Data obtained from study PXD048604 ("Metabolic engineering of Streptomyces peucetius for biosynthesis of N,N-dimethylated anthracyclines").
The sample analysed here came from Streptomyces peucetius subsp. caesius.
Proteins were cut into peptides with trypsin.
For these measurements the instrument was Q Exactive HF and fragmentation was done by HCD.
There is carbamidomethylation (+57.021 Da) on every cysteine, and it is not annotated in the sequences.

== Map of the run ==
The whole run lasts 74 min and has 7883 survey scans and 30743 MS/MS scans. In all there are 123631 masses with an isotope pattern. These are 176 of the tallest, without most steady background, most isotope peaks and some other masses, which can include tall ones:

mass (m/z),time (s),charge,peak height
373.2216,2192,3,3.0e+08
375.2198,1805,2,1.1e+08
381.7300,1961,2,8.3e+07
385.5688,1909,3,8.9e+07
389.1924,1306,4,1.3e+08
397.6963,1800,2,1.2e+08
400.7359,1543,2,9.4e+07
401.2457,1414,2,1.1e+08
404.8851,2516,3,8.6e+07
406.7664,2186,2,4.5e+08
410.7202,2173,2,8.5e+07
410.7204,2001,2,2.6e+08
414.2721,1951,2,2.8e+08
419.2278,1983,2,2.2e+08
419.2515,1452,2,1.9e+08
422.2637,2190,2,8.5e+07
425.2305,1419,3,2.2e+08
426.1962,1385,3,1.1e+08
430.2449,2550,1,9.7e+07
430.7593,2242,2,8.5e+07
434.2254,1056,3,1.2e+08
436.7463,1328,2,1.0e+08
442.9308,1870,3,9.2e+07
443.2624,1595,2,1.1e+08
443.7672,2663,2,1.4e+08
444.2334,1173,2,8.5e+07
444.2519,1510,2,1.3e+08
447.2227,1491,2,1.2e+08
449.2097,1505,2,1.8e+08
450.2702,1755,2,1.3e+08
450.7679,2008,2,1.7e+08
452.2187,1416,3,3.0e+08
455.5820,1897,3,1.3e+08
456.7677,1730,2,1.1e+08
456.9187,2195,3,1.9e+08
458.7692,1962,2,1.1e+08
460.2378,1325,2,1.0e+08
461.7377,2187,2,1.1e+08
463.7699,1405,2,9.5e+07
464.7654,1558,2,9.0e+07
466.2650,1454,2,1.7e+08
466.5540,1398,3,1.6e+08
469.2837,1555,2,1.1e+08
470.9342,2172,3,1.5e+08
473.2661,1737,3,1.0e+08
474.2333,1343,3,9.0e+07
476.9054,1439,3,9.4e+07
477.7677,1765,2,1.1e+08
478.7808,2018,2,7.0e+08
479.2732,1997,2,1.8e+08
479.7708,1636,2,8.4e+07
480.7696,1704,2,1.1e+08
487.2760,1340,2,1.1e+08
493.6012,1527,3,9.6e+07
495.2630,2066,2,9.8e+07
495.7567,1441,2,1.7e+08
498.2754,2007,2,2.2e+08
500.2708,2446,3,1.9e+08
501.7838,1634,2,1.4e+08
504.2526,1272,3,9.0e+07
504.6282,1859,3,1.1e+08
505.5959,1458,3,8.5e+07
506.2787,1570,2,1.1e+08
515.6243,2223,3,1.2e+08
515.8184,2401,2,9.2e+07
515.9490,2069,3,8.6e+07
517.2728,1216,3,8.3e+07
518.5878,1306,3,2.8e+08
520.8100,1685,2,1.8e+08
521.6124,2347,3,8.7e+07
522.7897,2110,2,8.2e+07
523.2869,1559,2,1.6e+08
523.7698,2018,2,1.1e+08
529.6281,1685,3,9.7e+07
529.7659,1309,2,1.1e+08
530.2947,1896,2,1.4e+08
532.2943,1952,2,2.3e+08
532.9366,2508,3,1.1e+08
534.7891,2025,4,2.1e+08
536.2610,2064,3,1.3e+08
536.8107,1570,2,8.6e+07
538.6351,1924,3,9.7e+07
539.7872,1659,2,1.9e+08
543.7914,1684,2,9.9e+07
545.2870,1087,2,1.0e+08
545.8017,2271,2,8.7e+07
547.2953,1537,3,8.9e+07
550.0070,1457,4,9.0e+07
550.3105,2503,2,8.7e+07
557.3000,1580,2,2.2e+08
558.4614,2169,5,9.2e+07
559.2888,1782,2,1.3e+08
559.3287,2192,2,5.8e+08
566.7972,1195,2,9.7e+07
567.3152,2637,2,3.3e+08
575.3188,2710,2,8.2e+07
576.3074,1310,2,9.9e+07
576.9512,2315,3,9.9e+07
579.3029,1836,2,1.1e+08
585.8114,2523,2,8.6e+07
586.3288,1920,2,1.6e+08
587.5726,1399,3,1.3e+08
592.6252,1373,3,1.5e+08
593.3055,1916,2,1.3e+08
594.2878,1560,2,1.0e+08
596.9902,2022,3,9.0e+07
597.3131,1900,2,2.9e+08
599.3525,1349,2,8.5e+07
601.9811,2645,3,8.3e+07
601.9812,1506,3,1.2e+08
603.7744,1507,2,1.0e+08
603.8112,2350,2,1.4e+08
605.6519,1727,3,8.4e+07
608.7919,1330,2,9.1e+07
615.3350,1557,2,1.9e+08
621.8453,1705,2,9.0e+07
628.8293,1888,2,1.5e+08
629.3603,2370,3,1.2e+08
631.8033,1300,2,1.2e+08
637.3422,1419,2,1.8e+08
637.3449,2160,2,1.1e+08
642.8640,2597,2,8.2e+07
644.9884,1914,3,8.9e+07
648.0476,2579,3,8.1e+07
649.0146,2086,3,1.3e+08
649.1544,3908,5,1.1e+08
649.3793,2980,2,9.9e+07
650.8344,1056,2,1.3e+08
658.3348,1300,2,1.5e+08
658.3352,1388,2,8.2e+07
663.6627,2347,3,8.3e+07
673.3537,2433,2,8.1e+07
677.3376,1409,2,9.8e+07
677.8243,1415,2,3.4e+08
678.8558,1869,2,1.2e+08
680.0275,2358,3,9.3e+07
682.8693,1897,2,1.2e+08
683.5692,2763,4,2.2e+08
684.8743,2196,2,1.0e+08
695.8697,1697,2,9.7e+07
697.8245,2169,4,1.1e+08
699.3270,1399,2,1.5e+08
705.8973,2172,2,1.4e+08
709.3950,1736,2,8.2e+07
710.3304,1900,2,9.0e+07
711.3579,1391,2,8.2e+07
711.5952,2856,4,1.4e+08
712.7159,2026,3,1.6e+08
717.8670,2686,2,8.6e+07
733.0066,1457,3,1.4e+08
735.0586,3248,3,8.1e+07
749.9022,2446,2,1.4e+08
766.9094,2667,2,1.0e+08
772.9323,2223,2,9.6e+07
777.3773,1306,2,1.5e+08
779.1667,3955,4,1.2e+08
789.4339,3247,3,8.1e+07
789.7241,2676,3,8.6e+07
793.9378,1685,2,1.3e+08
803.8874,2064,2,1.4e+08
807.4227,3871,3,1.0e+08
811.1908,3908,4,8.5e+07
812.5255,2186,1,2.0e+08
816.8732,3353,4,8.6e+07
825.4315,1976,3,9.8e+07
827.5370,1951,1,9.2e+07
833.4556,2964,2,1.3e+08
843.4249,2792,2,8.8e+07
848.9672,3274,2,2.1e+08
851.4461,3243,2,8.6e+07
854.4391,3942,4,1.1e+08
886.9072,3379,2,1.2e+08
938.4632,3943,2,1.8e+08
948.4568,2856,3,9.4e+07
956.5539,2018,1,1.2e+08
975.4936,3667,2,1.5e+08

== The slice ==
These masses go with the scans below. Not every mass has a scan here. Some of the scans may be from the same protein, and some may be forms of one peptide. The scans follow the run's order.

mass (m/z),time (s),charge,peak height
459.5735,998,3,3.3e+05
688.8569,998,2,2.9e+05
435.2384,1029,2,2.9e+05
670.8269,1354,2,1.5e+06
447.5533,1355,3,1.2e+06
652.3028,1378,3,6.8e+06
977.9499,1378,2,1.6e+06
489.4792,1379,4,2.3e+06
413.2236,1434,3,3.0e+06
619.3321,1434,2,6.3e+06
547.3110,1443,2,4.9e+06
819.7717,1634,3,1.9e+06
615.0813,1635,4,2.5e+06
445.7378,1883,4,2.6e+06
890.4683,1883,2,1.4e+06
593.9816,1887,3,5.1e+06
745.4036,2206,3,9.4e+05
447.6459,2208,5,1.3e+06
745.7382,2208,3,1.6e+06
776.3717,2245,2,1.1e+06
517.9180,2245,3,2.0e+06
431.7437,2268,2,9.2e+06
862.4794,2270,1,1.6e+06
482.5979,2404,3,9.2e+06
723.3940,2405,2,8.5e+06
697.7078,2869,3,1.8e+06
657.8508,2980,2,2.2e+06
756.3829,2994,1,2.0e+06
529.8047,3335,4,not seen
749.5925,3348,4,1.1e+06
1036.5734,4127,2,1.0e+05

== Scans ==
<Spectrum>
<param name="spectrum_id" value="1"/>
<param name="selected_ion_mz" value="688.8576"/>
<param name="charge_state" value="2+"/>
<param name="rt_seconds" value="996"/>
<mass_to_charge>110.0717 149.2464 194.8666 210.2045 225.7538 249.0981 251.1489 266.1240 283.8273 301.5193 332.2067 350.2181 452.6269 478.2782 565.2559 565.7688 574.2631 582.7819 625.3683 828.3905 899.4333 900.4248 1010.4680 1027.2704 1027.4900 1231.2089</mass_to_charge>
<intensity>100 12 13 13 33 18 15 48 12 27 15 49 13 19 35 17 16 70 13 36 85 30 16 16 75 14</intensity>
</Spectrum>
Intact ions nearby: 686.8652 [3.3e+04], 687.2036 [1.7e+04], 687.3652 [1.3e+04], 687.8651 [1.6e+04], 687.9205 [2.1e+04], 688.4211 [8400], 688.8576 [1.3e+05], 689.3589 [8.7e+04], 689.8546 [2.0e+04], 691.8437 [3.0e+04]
Interpretation: VIHQANSGGPSGPR
Match probability: 90%
Could also be: n/a
From: Glycosyltransferase (OGH68_11780, A0ABY6I533)
Explained peaks: 110.07 imm H; 251.15 int(IH); 266.12 int(HQ); 332.21 b3-H2O; 350.22 b3; 478.28 b4; 574.26 y12-NH3²⁺; 582.78 y12²⁺; 828.39 y9; 899.43 y10; 1010.47 y11-NH3; 1027.49 y11

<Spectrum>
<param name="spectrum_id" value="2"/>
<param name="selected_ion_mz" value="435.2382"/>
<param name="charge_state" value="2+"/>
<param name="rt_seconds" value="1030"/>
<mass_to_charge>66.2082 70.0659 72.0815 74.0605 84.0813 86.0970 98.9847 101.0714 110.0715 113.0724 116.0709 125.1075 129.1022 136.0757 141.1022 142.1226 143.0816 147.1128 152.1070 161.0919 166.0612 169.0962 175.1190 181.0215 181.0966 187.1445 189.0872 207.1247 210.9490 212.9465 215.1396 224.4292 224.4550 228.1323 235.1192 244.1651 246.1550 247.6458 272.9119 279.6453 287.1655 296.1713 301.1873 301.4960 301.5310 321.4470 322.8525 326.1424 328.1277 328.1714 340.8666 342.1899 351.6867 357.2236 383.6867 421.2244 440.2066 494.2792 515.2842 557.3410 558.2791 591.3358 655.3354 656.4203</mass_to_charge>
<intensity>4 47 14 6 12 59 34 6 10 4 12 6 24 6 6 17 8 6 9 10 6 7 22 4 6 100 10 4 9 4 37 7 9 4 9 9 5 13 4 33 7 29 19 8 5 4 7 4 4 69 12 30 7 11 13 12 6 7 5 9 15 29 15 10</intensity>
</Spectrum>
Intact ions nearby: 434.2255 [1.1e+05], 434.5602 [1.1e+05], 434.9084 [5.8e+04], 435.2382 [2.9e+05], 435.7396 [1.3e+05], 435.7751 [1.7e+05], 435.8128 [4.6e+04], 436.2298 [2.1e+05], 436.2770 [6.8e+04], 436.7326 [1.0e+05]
Interpretation: LTPHM[Oxidation]VR
Match probability: 85%
Could also be: n/a
From: Siderophore-interacting protein (OGH68_06785, A0ABY6I2I9)
Explained peaks: 70.07 imm P; 72.08 imm V; 74.06 imm T; 86.10 imm L/I; 110.07 imm H; 175.12 y1; 187.14 a2; 207.12 int(PH-CO); 215.14 b2; 235.12 int(PH); 247.65 y4-CH4SO²⁺; 279.65 y4²⁺; 296.17 y5-CH4SO²⁺; 328.17 y5²⁺; 357.22 y3-CH4SO; 421.22 y3; 558.28 y4; 591.34 y5-CH4SO; 655.34 y5

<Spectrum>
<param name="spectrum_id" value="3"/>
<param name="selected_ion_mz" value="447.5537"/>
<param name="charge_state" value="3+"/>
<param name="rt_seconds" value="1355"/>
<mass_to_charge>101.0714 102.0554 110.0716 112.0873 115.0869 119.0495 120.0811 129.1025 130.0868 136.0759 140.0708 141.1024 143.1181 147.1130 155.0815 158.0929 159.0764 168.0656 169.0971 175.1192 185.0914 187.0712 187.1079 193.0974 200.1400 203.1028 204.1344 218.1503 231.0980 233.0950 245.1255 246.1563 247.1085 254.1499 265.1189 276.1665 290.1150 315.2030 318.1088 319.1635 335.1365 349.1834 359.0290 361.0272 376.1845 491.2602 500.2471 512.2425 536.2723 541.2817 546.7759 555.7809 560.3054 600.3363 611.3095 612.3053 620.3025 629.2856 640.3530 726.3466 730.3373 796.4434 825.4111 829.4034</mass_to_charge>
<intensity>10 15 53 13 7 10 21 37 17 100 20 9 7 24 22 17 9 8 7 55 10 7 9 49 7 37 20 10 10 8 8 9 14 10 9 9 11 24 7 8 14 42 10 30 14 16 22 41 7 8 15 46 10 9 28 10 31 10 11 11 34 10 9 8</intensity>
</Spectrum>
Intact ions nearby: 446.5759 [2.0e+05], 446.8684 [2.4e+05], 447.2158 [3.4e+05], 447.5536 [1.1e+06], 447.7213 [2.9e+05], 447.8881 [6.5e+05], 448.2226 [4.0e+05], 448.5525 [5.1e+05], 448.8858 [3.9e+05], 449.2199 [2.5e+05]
Interpretation: TEERVDVYSSR
Match probability: 99%
Could also be: n/a
From: Glycosyltransferase (OGH68_11780, A0ABY6I533)
Explained peaks: 102.06 imm E; 112.09 imm R-NH3; 136.08 imm Y; 158.09 y1-NH3; 175.12 y1; 203.10 a2; 231.10 b2; 245.13 y2-NH3; 349.18 y3; 491.26 y8²⁺; 500.25 int(ERVD); 512.24 y4; 546.78 y9-H2O²⁺; 555.78 y9²⁺; 611.31 y5; 620.30 y10²⁺; 726.35 y6; 730.34 b6; 825.41 y7; 829.40 b7

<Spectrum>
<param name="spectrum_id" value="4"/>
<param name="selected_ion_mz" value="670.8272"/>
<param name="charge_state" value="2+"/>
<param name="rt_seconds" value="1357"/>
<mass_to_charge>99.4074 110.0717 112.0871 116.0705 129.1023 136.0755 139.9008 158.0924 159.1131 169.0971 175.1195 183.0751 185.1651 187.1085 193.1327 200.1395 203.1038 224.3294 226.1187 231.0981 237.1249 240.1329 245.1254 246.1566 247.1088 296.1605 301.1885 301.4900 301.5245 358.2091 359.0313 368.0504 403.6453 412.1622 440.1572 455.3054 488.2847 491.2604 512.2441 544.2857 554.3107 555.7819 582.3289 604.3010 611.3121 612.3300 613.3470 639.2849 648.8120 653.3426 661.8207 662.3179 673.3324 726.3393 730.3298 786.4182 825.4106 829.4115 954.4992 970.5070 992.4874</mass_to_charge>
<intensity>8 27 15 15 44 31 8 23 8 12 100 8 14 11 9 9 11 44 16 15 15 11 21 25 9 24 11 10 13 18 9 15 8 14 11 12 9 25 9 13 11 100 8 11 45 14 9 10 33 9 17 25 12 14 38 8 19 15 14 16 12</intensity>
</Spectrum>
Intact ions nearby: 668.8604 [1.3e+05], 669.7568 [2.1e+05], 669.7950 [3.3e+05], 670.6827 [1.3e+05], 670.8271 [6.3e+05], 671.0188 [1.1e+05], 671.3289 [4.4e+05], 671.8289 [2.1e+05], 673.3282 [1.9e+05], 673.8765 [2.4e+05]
The same neutral mass as scan 3, in a different charge state and at about the same time. The peaks in common include that scan's b7, y1, y4, y5, y6, y7, y8²⁺ and y9²⁺.
Interpretation: TEERVDVYSSR
Match probability: 99%
Could also be: n/a
From: Glycosyltransferase (OGH68_11780, A0ABY6I533)
Explained peaks: 112.09 imm R-NH3; 136.08 imm Y; 158.09 y1-NH3; 175.12 y1; 203.10 a2; 231.10 b2; 245.13 y2-NH3; 491.26 y8²⁺; 512.24 y4; 555.78 y9²⁺; 611.31 y5; 661.82 precursor-H2O²⁺; 662.32 precursor-NH3²⁺; 726.34 y6; 730.33 b6; 825.41 y7; 829.41 b7; 992.49 b8

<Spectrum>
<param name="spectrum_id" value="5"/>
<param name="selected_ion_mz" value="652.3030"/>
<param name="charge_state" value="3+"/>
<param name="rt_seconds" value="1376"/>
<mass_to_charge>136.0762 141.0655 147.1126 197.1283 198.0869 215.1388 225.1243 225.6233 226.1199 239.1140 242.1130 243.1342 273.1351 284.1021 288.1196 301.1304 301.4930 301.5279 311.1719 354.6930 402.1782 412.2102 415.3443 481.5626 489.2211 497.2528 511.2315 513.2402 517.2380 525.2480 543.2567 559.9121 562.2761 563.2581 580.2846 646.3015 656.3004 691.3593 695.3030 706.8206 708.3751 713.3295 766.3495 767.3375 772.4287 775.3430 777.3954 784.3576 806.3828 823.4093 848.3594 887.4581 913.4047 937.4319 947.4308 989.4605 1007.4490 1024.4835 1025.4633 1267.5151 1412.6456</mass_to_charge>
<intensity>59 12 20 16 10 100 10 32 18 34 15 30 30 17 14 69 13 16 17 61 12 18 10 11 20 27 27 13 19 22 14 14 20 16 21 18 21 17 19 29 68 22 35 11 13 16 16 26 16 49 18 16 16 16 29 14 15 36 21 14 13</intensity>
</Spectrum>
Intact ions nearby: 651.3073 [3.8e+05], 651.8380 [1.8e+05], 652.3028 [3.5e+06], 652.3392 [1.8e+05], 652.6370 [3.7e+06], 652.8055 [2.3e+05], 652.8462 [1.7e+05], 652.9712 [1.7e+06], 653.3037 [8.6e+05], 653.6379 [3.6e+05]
Interpretation: ELYHTSAESNN[Deamidated]GRFSNK
Match probability: 99%
Could also be: n/a
Explained peaks: 136.08 imm Y; 147.11 y1; 215.14 a2; 225.12 b2-H2O; 239.11 int(HT); 243.13 b2; 273.14 int(YH-CO); 288.12 int(SAE); 301.13 int(YH); 354.69 y6²⁺; 402.18 int(YHT); 412.21 y7²⁺; 517.24 y14³⁺; 525.25 b4-H2O; 543.26 b4; 646.30 precursor-H2O³⁺; 656.30 y12²⁺; 691.36 y6-NH3; 706.82 y13²⁺; 708.38 y6; 713.33 b6-H2O; 766.35 y14-H2O²⁺; 775.34 y14²⁺; 784.36 b7-H2O; 806.38 y7-NH3; 823.41 y7; 848.36 y15-NH3²⁺; 913.40 b8-H2O; 937.43 y8; 1007.45 y9-NH3; 1024.48 y9; 1412.65 y13

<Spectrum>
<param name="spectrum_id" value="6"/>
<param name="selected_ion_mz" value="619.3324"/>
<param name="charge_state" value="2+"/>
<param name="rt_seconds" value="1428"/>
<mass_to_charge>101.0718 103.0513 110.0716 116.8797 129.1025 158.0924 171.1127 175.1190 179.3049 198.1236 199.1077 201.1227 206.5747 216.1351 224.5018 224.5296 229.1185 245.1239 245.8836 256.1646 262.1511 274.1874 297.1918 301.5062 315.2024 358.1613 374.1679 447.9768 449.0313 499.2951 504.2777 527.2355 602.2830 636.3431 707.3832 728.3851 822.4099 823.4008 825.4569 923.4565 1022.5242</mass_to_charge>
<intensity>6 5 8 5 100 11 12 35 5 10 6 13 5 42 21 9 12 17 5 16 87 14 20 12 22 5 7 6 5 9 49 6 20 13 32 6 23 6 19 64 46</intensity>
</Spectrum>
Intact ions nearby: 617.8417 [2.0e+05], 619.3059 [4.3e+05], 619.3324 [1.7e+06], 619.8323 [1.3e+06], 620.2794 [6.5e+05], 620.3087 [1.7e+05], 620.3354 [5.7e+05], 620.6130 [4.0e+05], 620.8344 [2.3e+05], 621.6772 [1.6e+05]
Interpretation: SKVTDAAYQVR
Match probability: 99%
Could also be: n/a
Explained peaks: 101.07 imm Q; 158.09 y1-NH3; 175.12 y1; 198.12 b2-H2O; 199.11 b2-NH3; 201.12 int(VT); 216.14 b2; 274.19 y2; 297.19 b3-H2O; 315.20 b3; 636.34 y5; 707.38 y6; 822.41 y7; 923.46 y8; 1022.52 y9

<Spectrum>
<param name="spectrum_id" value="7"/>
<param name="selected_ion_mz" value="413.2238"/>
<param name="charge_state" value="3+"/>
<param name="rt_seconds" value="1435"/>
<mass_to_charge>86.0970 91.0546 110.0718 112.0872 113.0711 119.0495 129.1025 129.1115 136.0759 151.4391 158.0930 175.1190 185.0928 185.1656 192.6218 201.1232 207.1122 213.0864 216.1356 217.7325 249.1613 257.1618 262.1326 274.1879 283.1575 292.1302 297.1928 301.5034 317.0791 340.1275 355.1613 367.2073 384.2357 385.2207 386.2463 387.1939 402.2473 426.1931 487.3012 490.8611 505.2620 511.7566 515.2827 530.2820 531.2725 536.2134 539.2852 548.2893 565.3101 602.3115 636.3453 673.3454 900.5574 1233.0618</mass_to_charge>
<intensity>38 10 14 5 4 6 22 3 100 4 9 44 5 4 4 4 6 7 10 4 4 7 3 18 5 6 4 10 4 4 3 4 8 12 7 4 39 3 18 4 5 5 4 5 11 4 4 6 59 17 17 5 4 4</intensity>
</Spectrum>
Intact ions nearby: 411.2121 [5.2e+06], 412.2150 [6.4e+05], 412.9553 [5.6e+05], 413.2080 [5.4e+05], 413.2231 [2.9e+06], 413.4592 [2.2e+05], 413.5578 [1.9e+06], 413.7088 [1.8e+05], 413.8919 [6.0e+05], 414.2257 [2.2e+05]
Same neutral mass as scan 6, in a different charge state and at about the same time. Recurring here: scan 6's b2, y1, y2 and y5.
Interpretation: SKVTDAAYQVR
Match probability: 98%
Could also be: n/a
Explained peaks: 112.09 imm R-NH3; 136.08 imm Y; 158.09 y1-NH3; 175.12 y1; 201.12 int(VT); 216.14 b2; 257.16 y2-NH3; 274.19 y2; 283.16 y4²⁺; 292.13 int(YQ); 297.19 b3-H2O; 384.24 y3-H2O; 385.22 y3-NH3; 402.25 y3; 531.27 b5; 548.29 y4-NH3; 565.31 y4; 602.31 b6; 636.35 y5; 673.35 b7

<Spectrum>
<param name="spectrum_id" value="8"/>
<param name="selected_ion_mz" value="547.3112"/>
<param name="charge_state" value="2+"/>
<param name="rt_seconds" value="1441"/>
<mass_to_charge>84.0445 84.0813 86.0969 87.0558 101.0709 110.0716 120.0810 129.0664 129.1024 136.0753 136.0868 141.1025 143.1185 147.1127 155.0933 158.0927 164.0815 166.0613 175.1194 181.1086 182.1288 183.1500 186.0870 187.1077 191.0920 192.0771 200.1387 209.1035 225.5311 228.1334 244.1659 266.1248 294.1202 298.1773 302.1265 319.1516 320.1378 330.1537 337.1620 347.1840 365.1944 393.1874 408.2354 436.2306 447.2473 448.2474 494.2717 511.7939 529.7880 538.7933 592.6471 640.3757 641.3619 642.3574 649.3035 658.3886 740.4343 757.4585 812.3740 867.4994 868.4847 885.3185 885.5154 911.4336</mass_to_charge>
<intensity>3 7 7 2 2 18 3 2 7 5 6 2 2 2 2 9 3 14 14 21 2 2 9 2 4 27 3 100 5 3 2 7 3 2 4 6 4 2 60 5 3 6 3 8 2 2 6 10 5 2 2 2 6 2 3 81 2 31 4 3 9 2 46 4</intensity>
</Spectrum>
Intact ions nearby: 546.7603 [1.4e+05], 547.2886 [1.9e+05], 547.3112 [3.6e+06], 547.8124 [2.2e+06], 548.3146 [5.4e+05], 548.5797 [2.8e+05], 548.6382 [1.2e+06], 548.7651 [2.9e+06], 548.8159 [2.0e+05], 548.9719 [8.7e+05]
Interpretation: none found

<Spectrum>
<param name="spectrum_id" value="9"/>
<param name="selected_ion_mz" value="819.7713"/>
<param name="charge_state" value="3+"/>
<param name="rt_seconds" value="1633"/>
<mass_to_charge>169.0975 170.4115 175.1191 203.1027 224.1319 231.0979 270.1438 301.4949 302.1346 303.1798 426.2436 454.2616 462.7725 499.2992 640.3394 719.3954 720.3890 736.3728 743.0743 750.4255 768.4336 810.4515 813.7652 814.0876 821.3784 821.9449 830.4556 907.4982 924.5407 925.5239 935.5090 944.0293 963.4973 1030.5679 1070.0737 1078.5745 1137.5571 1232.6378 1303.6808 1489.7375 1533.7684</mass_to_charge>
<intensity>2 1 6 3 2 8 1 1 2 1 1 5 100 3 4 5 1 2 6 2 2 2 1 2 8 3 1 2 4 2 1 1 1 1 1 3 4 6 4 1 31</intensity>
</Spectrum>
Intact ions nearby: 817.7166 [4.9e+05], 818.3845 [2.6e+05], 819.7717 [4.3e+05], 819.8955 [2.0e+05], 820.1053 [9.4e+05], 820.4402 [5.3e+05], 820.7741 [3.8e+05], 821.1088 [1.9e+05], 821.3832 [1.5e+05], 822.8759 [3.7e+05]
Interpretation: TEAPATGAVPARAPGADPATRPVQR
Match probability: 90%
Could also be: n/a
Explained peaks: 169.10 int(AP); 175.12 y1; 203.10 a2; 231.10 b2; 270.14 int(PAT); 302.13 b3; 303.18 y2; 426.24 int(PATR); 454.26 y8-NH3²⁺; 462.77 y8²⁺; 499.30 y4; 719.40 y22³⁺; 743.07 y23³⁺; 810.45 y7-NH3; 813.77 precursor-H2O³⁺; 814.09 precursor-NH3³⁺; 821.94 y16-NH3²⁺; 830.46 y16²⁺; 924.54 y8; 935.51 y19-NH3²⁺; 1070.07 y22-NH3²⁺; 1533.77 b17

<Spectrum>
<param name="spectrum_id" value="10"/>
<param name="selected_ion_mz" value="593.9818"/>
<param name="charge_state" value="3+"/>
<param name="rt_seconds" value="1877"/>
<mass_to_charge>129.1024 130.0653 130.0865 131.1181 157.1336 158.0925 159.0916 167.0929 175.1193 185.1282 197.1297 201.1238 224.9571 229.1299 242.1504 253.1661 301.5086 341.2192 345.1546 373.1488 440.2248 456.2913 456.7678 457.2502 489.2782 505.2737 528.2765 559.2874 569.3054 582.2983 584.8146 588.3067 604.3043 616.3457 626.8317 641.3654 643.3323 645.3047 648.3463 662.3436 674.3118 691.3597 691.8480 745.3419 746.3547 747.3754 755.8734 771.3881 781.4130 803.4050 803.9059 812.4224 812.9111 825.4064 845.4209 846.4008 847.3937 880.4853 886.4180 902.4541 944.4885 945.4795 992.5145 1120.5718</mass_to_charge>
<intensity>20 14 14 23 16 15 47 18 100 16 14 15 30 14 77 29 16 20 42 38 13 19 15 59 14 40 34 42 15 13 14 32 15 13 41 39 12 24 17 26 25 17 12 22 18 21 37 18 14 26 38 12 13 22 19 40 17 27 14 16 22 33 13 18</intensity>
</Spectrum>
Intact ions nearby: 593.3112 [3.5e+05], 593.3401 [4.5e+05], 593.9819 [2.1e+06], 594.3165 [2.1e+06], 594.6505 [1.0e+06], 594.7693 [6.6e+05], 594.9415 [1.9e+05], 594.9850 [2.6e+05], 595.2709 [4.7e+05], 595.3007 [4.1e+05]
Interpretation: IREELPRDQWPANR
Match probability: 99%
Could also be: n/a
From: Siderophore-interacting protein (OGH68_06785, A0ABY6I2I9)
Explained peaks: 158.09 y1-NH3; 159.09 imm W; 175.12 y1; 229.13 y4²⁺; 253.17 b2-NH3; 440.22 y4-NH3; 457.25 y4; 505.27 b8²⁺; 528.28 b4; 569.31 b9²⁺; 588.31 precursor-NH3³⁺; 626.83 y10²⁺; 641.37 b5; 643.33 y5; 662.34 b10²⁺; 691.36 y11²⁺; 755.87 y12²⁺; 771.39 y6; 803.41 b13²⁺; 803.91 b13²⁺ 13C; 825.41 y13-NH3²⁺; 886.42 y7; 992.51 b8-NH3; 1120.57 b9-NH3

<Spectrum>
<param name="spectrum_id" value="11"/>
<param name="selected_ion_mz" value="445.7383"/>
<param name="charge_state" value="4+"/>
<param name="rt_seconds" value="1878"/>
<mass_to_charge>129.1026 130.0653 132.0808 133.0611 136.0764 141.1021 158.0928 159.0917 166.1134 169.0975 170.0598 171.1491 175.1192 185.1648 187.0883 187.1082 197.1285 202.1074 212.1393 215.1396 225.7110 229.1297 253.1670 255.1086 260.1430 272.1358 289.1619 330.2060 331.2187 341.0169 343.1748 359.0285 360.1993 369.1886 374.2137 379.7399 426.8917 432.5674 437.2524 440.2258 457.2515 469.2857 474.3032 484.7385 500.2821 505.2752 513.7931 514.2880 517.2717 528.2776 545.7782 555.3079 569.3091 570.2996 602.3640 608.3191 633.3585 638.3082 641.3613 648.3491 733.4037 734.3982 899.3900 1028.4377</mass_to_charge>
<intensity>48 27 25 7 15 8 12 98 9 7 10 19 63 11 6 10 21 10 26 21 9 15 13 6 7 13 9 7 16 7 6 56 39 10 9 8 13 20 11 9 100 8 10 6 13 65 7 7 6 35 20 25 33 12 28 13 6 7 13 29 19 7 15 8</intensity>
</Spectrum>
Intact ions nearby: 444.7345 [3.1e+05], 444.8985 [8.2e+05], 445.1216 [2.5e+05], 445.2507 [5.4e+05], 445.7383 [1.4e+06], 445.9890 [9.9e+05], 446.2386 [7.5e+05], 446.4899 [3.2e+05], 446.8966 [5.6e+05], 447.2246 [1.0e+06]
Same neutral mass as scan 10, at another charge and at about the same time. Recurring here: scan 10's b4, b5, b8²⁺, b9²⁺, y1, y4 and y4²⁺.
Interpretation: IREELPRDQWPANR
Match probability: 99%
Could also be: n/a
From: Siderophore-interacting protein (OGH68_06785, A0ABY6I2I9)
Explained peaks: 141.10 int(PA-CO); 158.09 y1-NH3; 159.09 imm W; 169.10 int(PA); 175.12 y1; 229.13 y4²⁺; 253.17 b2-NH3; 272.14 y2-NH3; 289.16 y2; 343.17 y3-NH3; 360.20 y3; 369.19 int(PRD); 440.23 y4-NH3; 457.25 y4; 500.28 a4; 505.28 b8²⁺; 528.28 b4; 569.31 b9²⁺; 641.36 b5

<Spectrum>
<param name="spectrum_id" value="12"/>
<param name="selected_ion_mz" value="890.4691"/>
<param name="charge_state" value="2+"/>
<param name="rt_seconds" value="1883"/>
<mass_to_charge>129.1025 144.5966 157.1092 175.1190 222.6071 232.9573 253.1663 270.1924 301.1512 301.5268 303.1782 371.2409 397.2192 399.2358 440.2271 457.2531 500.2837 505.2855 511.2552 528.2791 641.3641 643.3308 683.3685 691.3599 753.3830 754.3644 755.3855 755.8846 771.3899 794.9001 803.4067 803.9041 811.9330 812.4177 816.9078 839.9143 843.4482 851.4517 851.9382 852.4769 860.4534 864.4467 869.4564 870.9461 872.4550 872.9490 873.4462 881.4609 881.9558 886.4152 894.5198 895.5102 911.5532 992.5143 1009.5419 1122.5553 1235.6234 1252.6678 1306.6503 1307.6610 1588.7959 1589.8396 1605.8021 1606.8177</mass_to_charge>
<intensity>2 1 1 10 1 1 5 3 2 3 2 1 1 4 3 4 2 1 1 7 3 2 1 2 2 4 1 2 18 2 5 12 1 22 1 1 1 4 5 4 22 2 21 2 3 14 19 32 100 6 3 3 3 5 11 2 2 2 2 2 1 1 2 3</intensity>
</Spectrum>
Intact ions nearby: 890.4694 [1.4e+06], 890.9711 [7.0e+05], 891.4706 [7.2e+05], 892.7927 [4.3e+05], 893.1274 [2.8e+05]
Same neutral mass as scan 10, in a different charge state and at about the same time. The peaks in common include that scan's b13²⁺, y1, y4, y5, y6, y7, y11²⁺ and y12²⁺.
Interpretation: IREELPRDQWPANR
Match probability: 99%
Could also be: n/a
From: Siderophore-interacting protein (OGH68_06785, A0ABY6I2I9)
Explained peaks: 157.11 y1-H2O; 175.12 y1; 253.17 b2-NH3; 270.19 b2; 371.24 a3; 399.24 b3; 440.23 y4-NH3; 457.25 y4; 500.28 a4; 511.26 b4-NH3; 528.28 b4; 641.36 b5; 643.33 y5; 691.36 y11²⁺; 754.36 y6-NH3; 755.88 y12²⁺; 771.39 y6; 794.90 b13-NH3²⁺; 803.41 b13²⁺; 881.46 precursor-H2O²⁺; 881.96 precursor-NH3²⁺; 886.42 y7; 894.52 b7; 992.51 b8-NH3; 1009.54 b8; 1122.56 y9-NH3; 1235.62 y10-NH3; 1252.67 y10; 1306.65 b10-NH3; 1307.66 b10-NH3 13C; 1588.80 b13-NH3; 1605.80 b13; 1606.82 b13 13C

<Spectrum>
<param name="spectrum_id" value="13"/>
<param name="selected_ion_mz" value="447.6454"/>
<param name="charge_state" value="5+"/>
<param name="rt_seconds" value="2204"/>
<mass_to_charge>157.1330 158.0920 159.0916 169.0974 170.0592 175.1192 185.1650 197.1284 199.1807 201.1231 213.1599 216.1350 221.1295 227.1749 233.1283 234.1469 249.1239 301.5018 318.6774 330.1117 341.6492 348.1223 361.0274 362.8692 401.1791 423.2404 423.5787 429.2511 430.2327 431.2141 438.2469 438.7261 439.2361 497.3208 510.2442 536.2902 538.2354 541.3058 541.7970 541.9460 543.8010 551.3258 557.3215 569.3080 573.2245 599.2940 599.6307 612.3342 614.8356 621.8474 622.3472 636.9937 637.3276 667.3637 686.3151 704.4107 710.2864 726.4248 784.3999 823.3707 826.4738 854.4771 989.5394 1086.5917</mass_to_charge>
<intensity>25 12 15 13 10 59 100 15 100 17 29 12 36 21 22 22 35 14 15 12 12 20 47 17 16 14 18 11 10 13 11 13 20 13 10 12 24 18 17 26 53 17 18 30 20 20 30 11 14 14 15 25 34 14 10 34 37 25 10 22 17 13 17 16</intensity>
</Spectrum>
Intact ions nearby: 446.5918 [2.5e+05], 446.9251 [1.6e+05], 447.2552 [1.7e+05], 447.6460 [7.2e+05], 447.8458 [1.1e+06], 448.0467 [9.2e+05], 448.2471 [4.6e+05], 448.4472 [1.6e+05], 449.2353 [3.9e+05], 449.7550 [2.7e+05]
Interpretation: VILIGDERDHPYERPPLSK
Match probability: 99%
Could also be: n/a
Explained peaks: 185.17 a2; 213.16 b2; 216.14 y2-H2O; 234.15 y2; 362.87 y9³⁺; 401.18 int(DER); 538.24 int(ERDH); 541.95 y13³⁺; 543.80 y9²⁺; 599.29 y15³⁺; 599.63 y15³⁺ 13C; 612.33 y10²⁺; 636.99 y16³⁺; 637.33 y16³⁺ 13C; 826.47 y7; 989.54 y8; 1086.59 y9

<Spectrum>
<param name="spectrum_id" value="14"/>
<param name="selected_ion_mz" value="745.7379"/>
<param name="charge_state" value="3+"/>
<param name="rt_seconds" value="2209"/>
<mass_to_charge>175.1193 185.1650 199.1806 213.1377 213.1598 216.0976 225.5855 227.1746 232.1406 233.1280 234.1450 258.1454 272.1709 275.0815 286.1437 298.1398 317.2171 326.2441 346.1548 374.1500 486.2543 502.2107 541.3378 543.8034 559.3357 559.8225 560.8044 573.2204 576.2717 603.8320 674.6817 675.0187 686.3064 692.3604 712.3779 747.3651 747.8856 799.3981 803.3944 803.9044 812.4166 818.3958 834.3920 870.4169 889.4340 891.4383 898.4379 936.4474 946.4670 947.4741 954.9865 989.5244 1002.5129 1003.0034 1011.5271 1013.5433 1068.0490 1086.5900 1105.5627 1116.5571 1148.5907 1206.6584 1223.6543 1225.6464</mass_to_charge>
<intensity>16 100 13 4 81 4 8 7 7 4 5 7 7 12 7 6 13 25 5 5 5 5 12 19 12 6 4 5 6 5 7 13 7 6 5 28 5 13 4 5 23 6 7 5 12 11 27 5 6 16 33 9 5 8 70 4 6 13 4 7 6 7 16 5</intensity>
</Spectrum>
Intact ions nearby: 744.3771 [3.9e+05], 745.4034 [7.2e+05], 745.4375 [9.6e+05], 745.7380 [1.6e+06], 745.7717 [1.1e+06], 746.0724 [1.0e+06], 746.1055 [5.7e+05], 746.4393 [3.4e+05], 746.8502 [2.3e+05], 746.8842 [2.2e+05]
Interpretation: VILIGDERDHPYERPPLSK picked at isotope +1
Match probability: 99%
Could also be: n/a
Explained peaks: 185.17 a2; 199.18 int(IL-CO); 213.16 b2; 227.17 int(IL); 234.15 y2; 326.24 b3; 541.34 y5; 543.80 y9²⁺; 674.68 y17³⁺; 675.02 y17³⁺ 13C; 712.38 y18³⁺; 747.89 y12²⁺; 803.39 y13-H2O²⁺; 803.90 y13-NH3²⁺; 812.42 y13²⁺; 889.43 y15-H2O²⁺; 898.44 y15²⁺; 946.47 y16-NH3²⁺; 954.99 y16²⁺; 989.52 y8; 1002.51 y17-H2O²⁺; 1003.00 y17-NH3²⁺; 1011.53 b9; 1068.05 y18²⁺; 1086.59 y9; 1148.59 b10; 1223.65 y10

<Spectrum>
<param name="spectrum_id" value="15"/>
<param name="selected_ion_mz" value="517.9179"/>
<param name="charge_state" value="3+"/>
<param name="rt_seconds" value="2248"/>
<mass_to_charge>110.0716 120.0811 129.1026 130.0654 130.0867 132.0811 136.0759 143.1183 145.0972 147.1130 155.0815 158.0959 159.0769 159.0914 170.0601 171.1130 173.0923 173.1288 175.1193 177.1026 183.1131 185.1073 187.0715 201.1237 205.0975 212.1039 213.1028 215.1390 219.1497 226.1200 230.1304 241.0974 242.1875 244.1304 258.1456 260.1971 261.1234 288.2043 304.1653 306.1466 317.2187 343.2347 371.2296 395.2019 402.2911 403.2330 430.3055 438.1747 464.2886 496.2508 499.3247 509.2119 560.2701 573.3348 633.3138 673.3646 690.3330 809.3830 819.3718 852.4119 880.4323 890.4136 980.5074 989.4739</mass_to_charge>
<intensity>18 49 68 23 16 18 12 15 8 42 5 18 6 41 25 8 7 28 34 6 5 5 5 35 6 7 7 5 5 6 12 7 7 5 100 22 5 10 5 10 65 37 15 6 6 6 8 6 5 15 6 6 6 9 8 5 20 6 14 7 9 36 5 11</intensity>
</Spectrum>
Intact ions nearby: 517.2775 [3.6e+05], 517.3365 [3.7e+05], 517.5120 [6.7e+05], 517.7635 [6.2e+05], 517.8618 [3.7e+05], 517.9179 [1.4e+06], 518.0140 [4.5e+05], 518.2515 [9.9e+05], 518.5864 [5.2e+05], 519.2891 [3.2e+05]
Interpretation: WATGFVAEGHTGYR
Match probability: 99%
Could also be: n/a
Explained peaks: 110.07 imm H; 120.08 imm F; 136.08 imm Y; 159.09 imm W; 175.12 y1; 230.13 a2; 304.17 int(GFV); 306.15 int(TGF); 395.20 y3; 496.25 y4; 560.27 y10-NH3²⁺; 633.31 y5; 690.33 y6; 819.37 y7; 890.41 y8; 989.47 y9

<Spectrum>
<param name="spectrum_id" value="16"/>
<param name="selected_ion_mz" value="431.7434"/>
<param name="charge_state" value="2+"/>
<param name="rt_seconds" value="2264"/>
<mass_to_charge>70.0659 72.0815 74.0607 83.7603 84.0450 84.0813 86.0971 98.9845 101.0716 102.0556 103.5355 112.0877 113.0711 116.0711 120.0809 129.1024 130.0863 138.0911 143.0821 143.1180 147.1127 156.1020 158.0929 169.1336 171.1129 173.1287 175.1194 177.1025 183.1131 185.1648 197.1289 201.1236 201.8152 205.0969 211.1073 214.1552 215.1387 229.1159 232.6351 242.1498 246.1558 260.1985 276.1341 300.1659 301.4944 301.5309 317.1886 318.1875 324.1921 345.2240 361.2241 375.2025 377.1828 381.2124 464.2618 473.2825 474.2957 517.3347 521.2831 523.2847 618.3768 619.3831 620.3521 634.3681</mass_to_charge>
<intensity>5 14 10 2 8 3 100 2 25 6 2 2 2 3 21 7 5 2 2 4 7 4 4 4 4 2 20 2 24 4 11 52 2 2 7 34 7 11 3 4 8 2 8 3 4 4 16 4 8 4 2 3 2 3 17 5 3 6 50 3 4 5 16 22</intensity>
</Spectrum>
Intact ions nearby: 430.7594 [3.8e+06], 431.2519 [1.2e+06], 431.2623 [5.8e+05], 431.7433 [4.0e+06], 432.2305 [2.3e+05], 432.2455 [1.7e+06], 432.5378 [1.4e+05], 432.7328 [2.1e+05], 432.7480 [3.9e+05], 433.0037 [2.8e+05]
Interpretation: EVLGFAAR
Match probability: 99%
Could also be: n/a
Explained peaks: 72.08 imm V; 84.05 imm E-H2O; 86.10 imm L/I; 102.06 a1; 112.09 imm R-NH3; 120.08 imm F; 143.08 int(AA); 143.12 int(LG-CO); 158.09 y1-NH3; 171.11 int(LG); 175.12 y1; 177.10 int(GF-CO); 201.12 a2; 205.10 int(GF); 211.11 b2-H2O; 229.12 b2; 232.64 y4²⁺; 246.16 y2; 276.13 int(GFA); 300.17 y3-NH3; 317.19 y3; 324.19 b3-H2O; 381.21 b4-H2O; 464.26 y4; 521.28 y5; 634.37 y6

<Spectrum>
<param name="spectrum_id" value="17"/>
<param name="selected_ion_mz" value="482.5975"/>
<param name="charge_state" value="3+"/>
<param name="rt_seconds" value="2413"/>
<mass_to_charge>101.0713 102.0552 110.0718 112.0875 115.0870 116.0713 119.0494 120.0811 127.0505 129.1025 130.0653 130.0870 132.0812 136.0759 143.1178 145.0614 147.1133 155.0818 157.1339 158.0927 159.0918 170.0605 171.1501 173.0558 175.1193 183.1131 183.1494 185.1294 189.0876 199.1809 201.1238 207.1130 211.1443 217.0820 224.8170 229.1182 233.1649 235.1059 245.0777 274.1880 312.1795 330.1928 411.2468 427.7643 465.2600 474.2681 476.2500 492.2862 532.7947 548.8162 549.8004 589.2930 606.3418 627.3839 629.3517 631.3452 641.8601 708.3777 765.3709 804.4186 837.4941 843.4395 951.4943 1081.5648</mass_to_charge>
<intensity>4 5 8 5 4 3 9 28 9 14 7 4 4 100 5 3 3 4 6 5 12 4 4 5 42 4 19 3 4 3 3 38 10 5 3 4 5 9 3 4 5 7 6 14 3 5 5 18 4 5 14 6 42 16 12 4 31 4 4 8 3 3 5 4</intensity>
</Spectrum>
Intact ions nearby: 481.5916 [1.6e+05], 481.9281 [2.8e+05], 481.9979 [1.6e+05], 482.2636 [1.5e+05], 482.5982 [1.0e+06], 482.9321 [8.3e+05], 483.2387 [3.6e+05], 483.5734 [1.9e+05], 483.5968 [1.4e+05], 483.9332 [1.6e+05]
Interpretation: YALDEARPILER
Match probability: 99%
Could also be: n/a
Explained peaks: 102.06 imm E; 112.09 imm R-NH3; 136.08 imm Y; 157.13 int(AL-CO); 158.09 y1-NH3; 175.12 y1; 183.15 int(PI-CO); 185.13 int(AL); 201.12 int(LD-CO); 207.11 a2; 211.14 int(PI); 217.08 int(DE-CO); 229.12 int(LD); 235.11 b2; 245.08 int(DE); 427.76 y7²⁺; 492.29 y8²⁺; 549.80 y9²⁺; 606.34 y10²⁺; 627.38 y5; 641.86 y11²⁺; 837.49 y7-NH3; 1081.56 y9-NH3

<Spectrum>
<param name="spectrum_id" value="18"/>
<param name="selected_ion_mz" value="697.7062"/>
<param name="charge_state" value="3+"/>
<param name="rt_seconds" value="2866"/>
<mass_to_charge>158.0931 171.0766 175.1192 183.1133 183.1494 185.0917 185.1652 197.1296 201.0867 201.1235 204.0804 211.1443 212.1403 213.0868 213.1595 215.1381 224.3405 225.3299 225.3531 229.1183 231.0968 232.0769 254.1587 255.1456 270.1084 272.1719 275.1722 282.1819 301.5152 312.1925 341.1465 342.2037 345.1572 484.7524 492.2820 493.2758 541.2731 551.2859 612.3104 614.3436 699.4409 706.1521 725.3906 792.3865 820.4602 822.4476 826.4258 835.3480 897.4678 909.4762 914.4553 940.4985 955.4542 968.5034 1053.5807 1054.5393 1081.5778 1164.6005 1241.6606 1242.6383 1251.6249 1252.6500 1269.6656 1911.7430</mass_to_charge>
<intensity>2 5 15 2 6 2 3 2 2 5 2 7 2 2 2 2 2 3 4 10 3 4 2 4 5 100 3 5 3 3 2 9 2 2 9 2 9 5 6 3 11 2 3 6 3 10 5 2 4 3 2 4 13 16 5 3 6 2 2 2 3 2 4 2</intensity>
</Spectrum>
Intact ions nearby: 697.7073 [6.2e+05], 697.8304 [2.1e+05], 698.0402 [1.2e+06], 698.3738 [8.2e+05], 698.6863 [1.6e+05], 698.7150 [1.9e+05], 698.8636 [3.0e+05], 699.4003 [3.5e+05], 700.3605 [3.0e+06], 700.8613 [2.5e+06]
Interpretation: ACLIRPDAALTSPLAPGDPR
Match probability: 99%
Could also be: n/a
Explained peaks: 158.09 y1-NH3; 175.12 y1; 183.15 int(PL-CO); 185.09 int(SP); 197.13 int(LT-H2O); 204.08 a2; 211.14 int(PL); 213.09 int(PD); 215.14 int(LT); 232.08 b2; 255.15 y2-NH3; 270.11 int(PGD); 272.17 y2; 282.18 int(PLA); 341.15 int(APGD); 345.16 b3; 484.75 b9²⁺; 541.27 y5; 551.29 int(PLAPGD); 612.31 y6; 614.34 b5; 725.39 y7; 822.45 y8; 826.43 b7; 897.47 b8; 909.48 y9; 940.50 a9; 968.50 b9; 1081.58 b10; 1241.66 a12; 1252.65 b12-NH3; 1269.67 b12

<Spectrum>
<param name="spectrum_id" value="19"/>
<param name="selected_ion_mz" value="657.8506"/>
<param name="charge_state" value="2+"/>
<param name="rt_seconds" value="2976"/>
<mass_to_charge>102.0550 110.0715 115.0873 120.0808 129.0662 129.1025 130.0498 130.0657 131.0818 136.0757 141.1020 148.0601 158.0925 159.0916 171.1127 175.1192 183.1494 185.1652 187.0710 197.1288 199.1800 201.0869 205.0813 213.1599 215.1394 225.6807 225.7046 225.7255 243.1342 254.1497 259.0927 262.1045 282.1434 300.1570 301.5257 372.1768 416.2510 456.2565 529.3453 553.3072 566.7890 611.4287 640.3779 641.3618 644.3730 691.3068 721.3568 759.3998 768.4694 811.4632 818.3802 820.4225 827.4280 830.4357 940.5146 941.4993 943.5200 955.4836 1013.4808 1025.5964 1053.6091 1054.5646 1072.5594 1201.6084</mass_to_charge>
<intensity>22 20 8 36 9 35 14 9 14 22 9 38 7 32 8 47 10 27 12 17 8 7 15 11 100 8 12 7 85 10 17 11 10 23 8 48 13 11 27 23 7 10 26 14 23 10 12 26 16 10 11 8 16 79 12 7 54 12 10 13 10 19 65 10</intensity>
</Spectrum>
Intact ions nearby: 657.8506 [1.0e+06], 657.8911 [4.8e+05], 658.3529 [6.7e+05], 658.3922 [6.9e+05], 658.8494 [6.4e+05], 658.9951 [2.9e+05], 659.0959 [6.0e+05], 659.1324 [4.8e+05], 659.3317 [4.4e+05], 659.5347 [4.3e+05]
Interpretation: IEEIADRLLGGE
Match probability: 99%
Could also be: n/a
Explained peaks: 102.06 imm E; 130.05 y1-H2O; 148.06 y1; 171.11 int(LG); 187.07 y2-H2O; 205.08 y2; 215.14 a2; 243.13 b2; 259.09 int(EE); 262.10 y3; 300.16 int(IAD); 372.18 b3; 456.26 int(IADR); 644.37 y6; 759.40 y7; 827.43 b7; 830.44 y8; 940.51 b8; 943.52 y9; 1054.56 y10-H2O; 1072.56 y10; 1201.61 y11

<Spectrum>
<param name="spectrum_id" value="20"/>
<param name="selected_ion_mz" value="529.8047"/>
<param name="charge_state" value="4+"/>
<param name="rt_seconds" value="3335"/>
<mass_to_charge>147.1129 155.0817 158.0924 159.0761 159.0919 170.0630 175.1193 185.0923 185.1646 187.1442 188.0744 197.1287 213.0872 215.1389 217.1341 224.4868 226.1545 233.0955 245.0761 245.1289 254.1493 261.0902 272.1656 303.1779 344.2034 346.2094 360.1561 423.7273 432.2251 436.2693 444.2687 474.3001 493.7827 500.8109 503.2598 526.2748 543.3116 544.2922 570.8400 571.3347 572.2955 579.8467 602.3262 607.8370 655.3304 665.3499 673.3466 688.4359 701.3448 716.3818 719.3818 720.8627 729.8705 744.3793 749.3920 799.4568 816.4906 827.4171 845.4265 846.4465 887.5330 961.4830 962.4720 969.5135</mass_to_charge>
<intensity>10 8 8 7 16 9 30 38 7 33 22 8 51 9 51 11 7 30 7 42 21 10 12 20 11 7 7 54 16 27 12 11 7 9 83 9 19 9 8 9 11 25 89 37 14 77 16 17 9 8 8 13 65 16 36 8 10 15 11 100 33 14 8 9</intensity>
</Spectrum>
Interpretation: QRTWTATLGTIAQTLKQAK
Match probability: 99%
Could also be: n/a
Explained peaks: 147.11 y1; 159.09 imm W; 346.21 y3; 444.27 y8²⁺; 474.30 y4; 500.81 y9²⁺; 570.84 y11-H2O²⁺; 571.33 y11-NH3²⁺; 572.30 b4; 579.85 y11²⁺; 655.33 b5-H2O; 673.35 b5; 688.44 y6; 716.38 a6; 744.38 b6; 816.49 y7; 827.42 b7-H2O; 845.43 b7; 887.53 y8

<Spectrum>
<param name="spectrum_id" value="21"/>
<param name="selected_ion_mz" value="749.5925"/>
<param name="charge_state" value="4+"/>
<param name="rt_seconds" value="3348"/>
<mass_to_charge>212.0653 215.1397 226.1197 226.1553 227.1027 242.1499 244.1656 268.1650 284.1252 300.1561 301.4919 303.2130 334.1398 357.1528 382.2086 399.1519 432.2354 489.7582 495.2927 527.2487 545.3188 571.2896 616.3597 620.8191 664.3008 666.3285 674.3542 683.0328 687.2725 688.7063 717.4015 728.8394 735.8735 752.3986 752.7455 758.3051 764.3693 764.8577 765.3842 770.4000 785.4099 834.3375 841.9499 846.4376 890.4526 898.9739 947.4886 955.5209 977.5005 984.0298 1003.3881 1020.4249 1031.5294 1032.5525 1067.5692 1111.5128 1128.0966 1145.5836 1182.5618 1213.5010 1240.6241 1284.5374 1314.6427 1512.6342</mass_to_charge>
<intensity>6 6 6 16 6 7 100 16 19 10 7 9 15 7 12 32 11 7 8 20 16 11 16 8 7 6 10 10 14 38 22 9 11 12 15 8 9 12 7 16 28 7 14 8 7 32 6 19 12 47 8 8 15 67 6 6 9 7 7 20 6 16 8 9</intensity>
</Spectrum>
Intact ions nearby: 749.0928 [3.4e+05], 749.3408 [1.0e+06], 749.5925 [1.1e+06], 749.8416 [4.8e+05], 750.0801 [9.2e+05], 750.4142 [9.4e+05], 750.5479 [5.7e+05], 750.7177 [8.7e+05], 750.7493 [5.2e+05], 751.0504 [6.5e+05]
Interpretation: not identified

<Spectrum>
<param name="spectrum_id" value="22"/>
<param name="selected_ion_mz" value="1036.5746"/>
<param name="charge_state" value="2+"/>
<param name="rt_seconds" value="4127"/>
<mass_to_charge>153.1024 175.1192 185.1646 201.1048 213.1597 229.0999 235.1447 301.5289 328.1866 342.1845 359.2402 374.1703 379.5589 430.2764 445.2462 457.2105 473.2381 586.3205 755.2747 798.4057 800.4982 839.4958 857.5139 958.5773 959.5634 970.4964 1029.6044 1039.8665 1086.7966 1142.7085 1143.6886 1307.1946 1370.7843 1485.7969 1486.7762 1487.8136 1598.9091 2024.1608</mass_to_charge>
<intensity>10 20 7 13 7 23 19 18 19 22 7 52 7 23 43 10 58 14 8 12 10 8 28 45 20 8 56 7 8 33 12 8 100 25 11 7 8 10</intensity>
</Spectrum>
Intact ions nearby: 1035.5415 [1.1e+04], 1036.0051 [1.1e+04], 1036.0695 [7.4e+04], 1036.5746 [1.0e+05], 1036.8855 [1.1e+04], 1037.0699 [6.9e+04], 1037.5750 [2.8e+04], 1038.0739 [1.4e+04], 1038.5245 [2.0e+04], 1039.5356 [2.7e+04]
Interpretation: unassigned

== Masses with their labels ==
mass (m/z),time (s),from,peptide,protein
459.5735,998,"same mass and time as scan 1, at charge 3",VIHQANSGGPSGPR,Glycosyltransferase (A0ABY6I533)
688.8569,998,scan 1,VIHQANSGGPSGPR,Glycosyltransferase (A0ABY6I533)
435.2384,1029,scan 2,LTPHM[Oxidation]VR,Siderophore-interacting protein (A0ABY6I2I9)
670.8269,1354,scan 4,TEERVDVYSSR,Glycosyltransferase (A0ABY6I533)
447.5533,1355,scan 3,TEERVDVYSSR,Glycosyltransferase (A0ABY6I533)
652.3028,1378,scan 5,ELYHTSAESNN[Deamidated]GRFSNK,-
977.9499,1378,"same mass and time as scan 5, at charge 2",ELYHTSAESNN[Deamidated]GRFSNK,-
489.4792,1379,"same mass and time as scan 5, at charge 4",ELYHTSAESNN[Deamidated]GRFSNK,-
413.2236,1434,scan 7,SKVTDAAYQVR,-
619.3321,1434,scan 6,SKVTDAAYQVR,-
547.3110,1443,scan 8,unknown,-
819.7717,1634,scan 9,TEAPATGAVPARAPGADPATRPVQR,-
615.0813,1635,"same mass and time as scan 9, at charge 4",TEAPATGAVPARAPGADPATRPVQR,-
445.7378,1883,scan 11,IREELPRDQWPANR,Siderophore-interacting protein (A0ABY6I2I9)
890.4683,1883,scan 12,IREELPRDQWPANR,Siderophore-interacting protein (A0ABY6I2I9)
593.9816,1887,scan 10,IREELPRDQWPANR,Siderophore-interacting protein (A0ABY6I2I9)
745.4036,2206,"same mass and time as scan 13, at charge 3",VILIGDERDHPYERPPLSK,-
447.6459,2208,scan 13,VILIGDERDHPYERPPLSK,-
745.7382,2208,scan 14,VILIGDERDHPYERPPLSK picked at isotope +1,-
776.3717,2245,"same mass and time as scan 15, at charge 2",WATGFVAEGHTGYR,-
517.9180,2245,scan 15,WATGFVAEGHTGYR,-
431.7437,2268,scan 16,EVLGFAAR,-
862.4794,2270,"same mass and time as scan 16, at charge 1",EVLGFAAR,-
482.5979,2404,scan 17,YALDEARPILER,-
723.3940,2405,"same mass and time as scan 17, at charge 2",YALDEARPILER,-
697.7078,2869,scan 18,ACLIRPDAALTSPLAPGDPR,-
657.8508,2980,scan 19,IEEIADRLLGGE,-
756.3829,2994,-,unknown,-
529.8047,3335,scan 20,QRTWTATLGTIAQTLKQAK,-
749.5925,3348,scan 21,unknown,-
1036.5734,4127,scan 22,unknown,-

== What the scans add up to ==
- Scans 1, 3 and 4: 2 peptides of Glycosyltransferase (OGH68_11780, A0ABY6I533). These scans cover residues 70-83 and 143-153 of its 410 residues.
- Scans 2, 10, 11 and 12: 2 peptides of Siderophore-interacting protein (OGH68_06785, A0ABY6I2I9). These scans cover residues 26-32 and 73-86 of its 284 residues.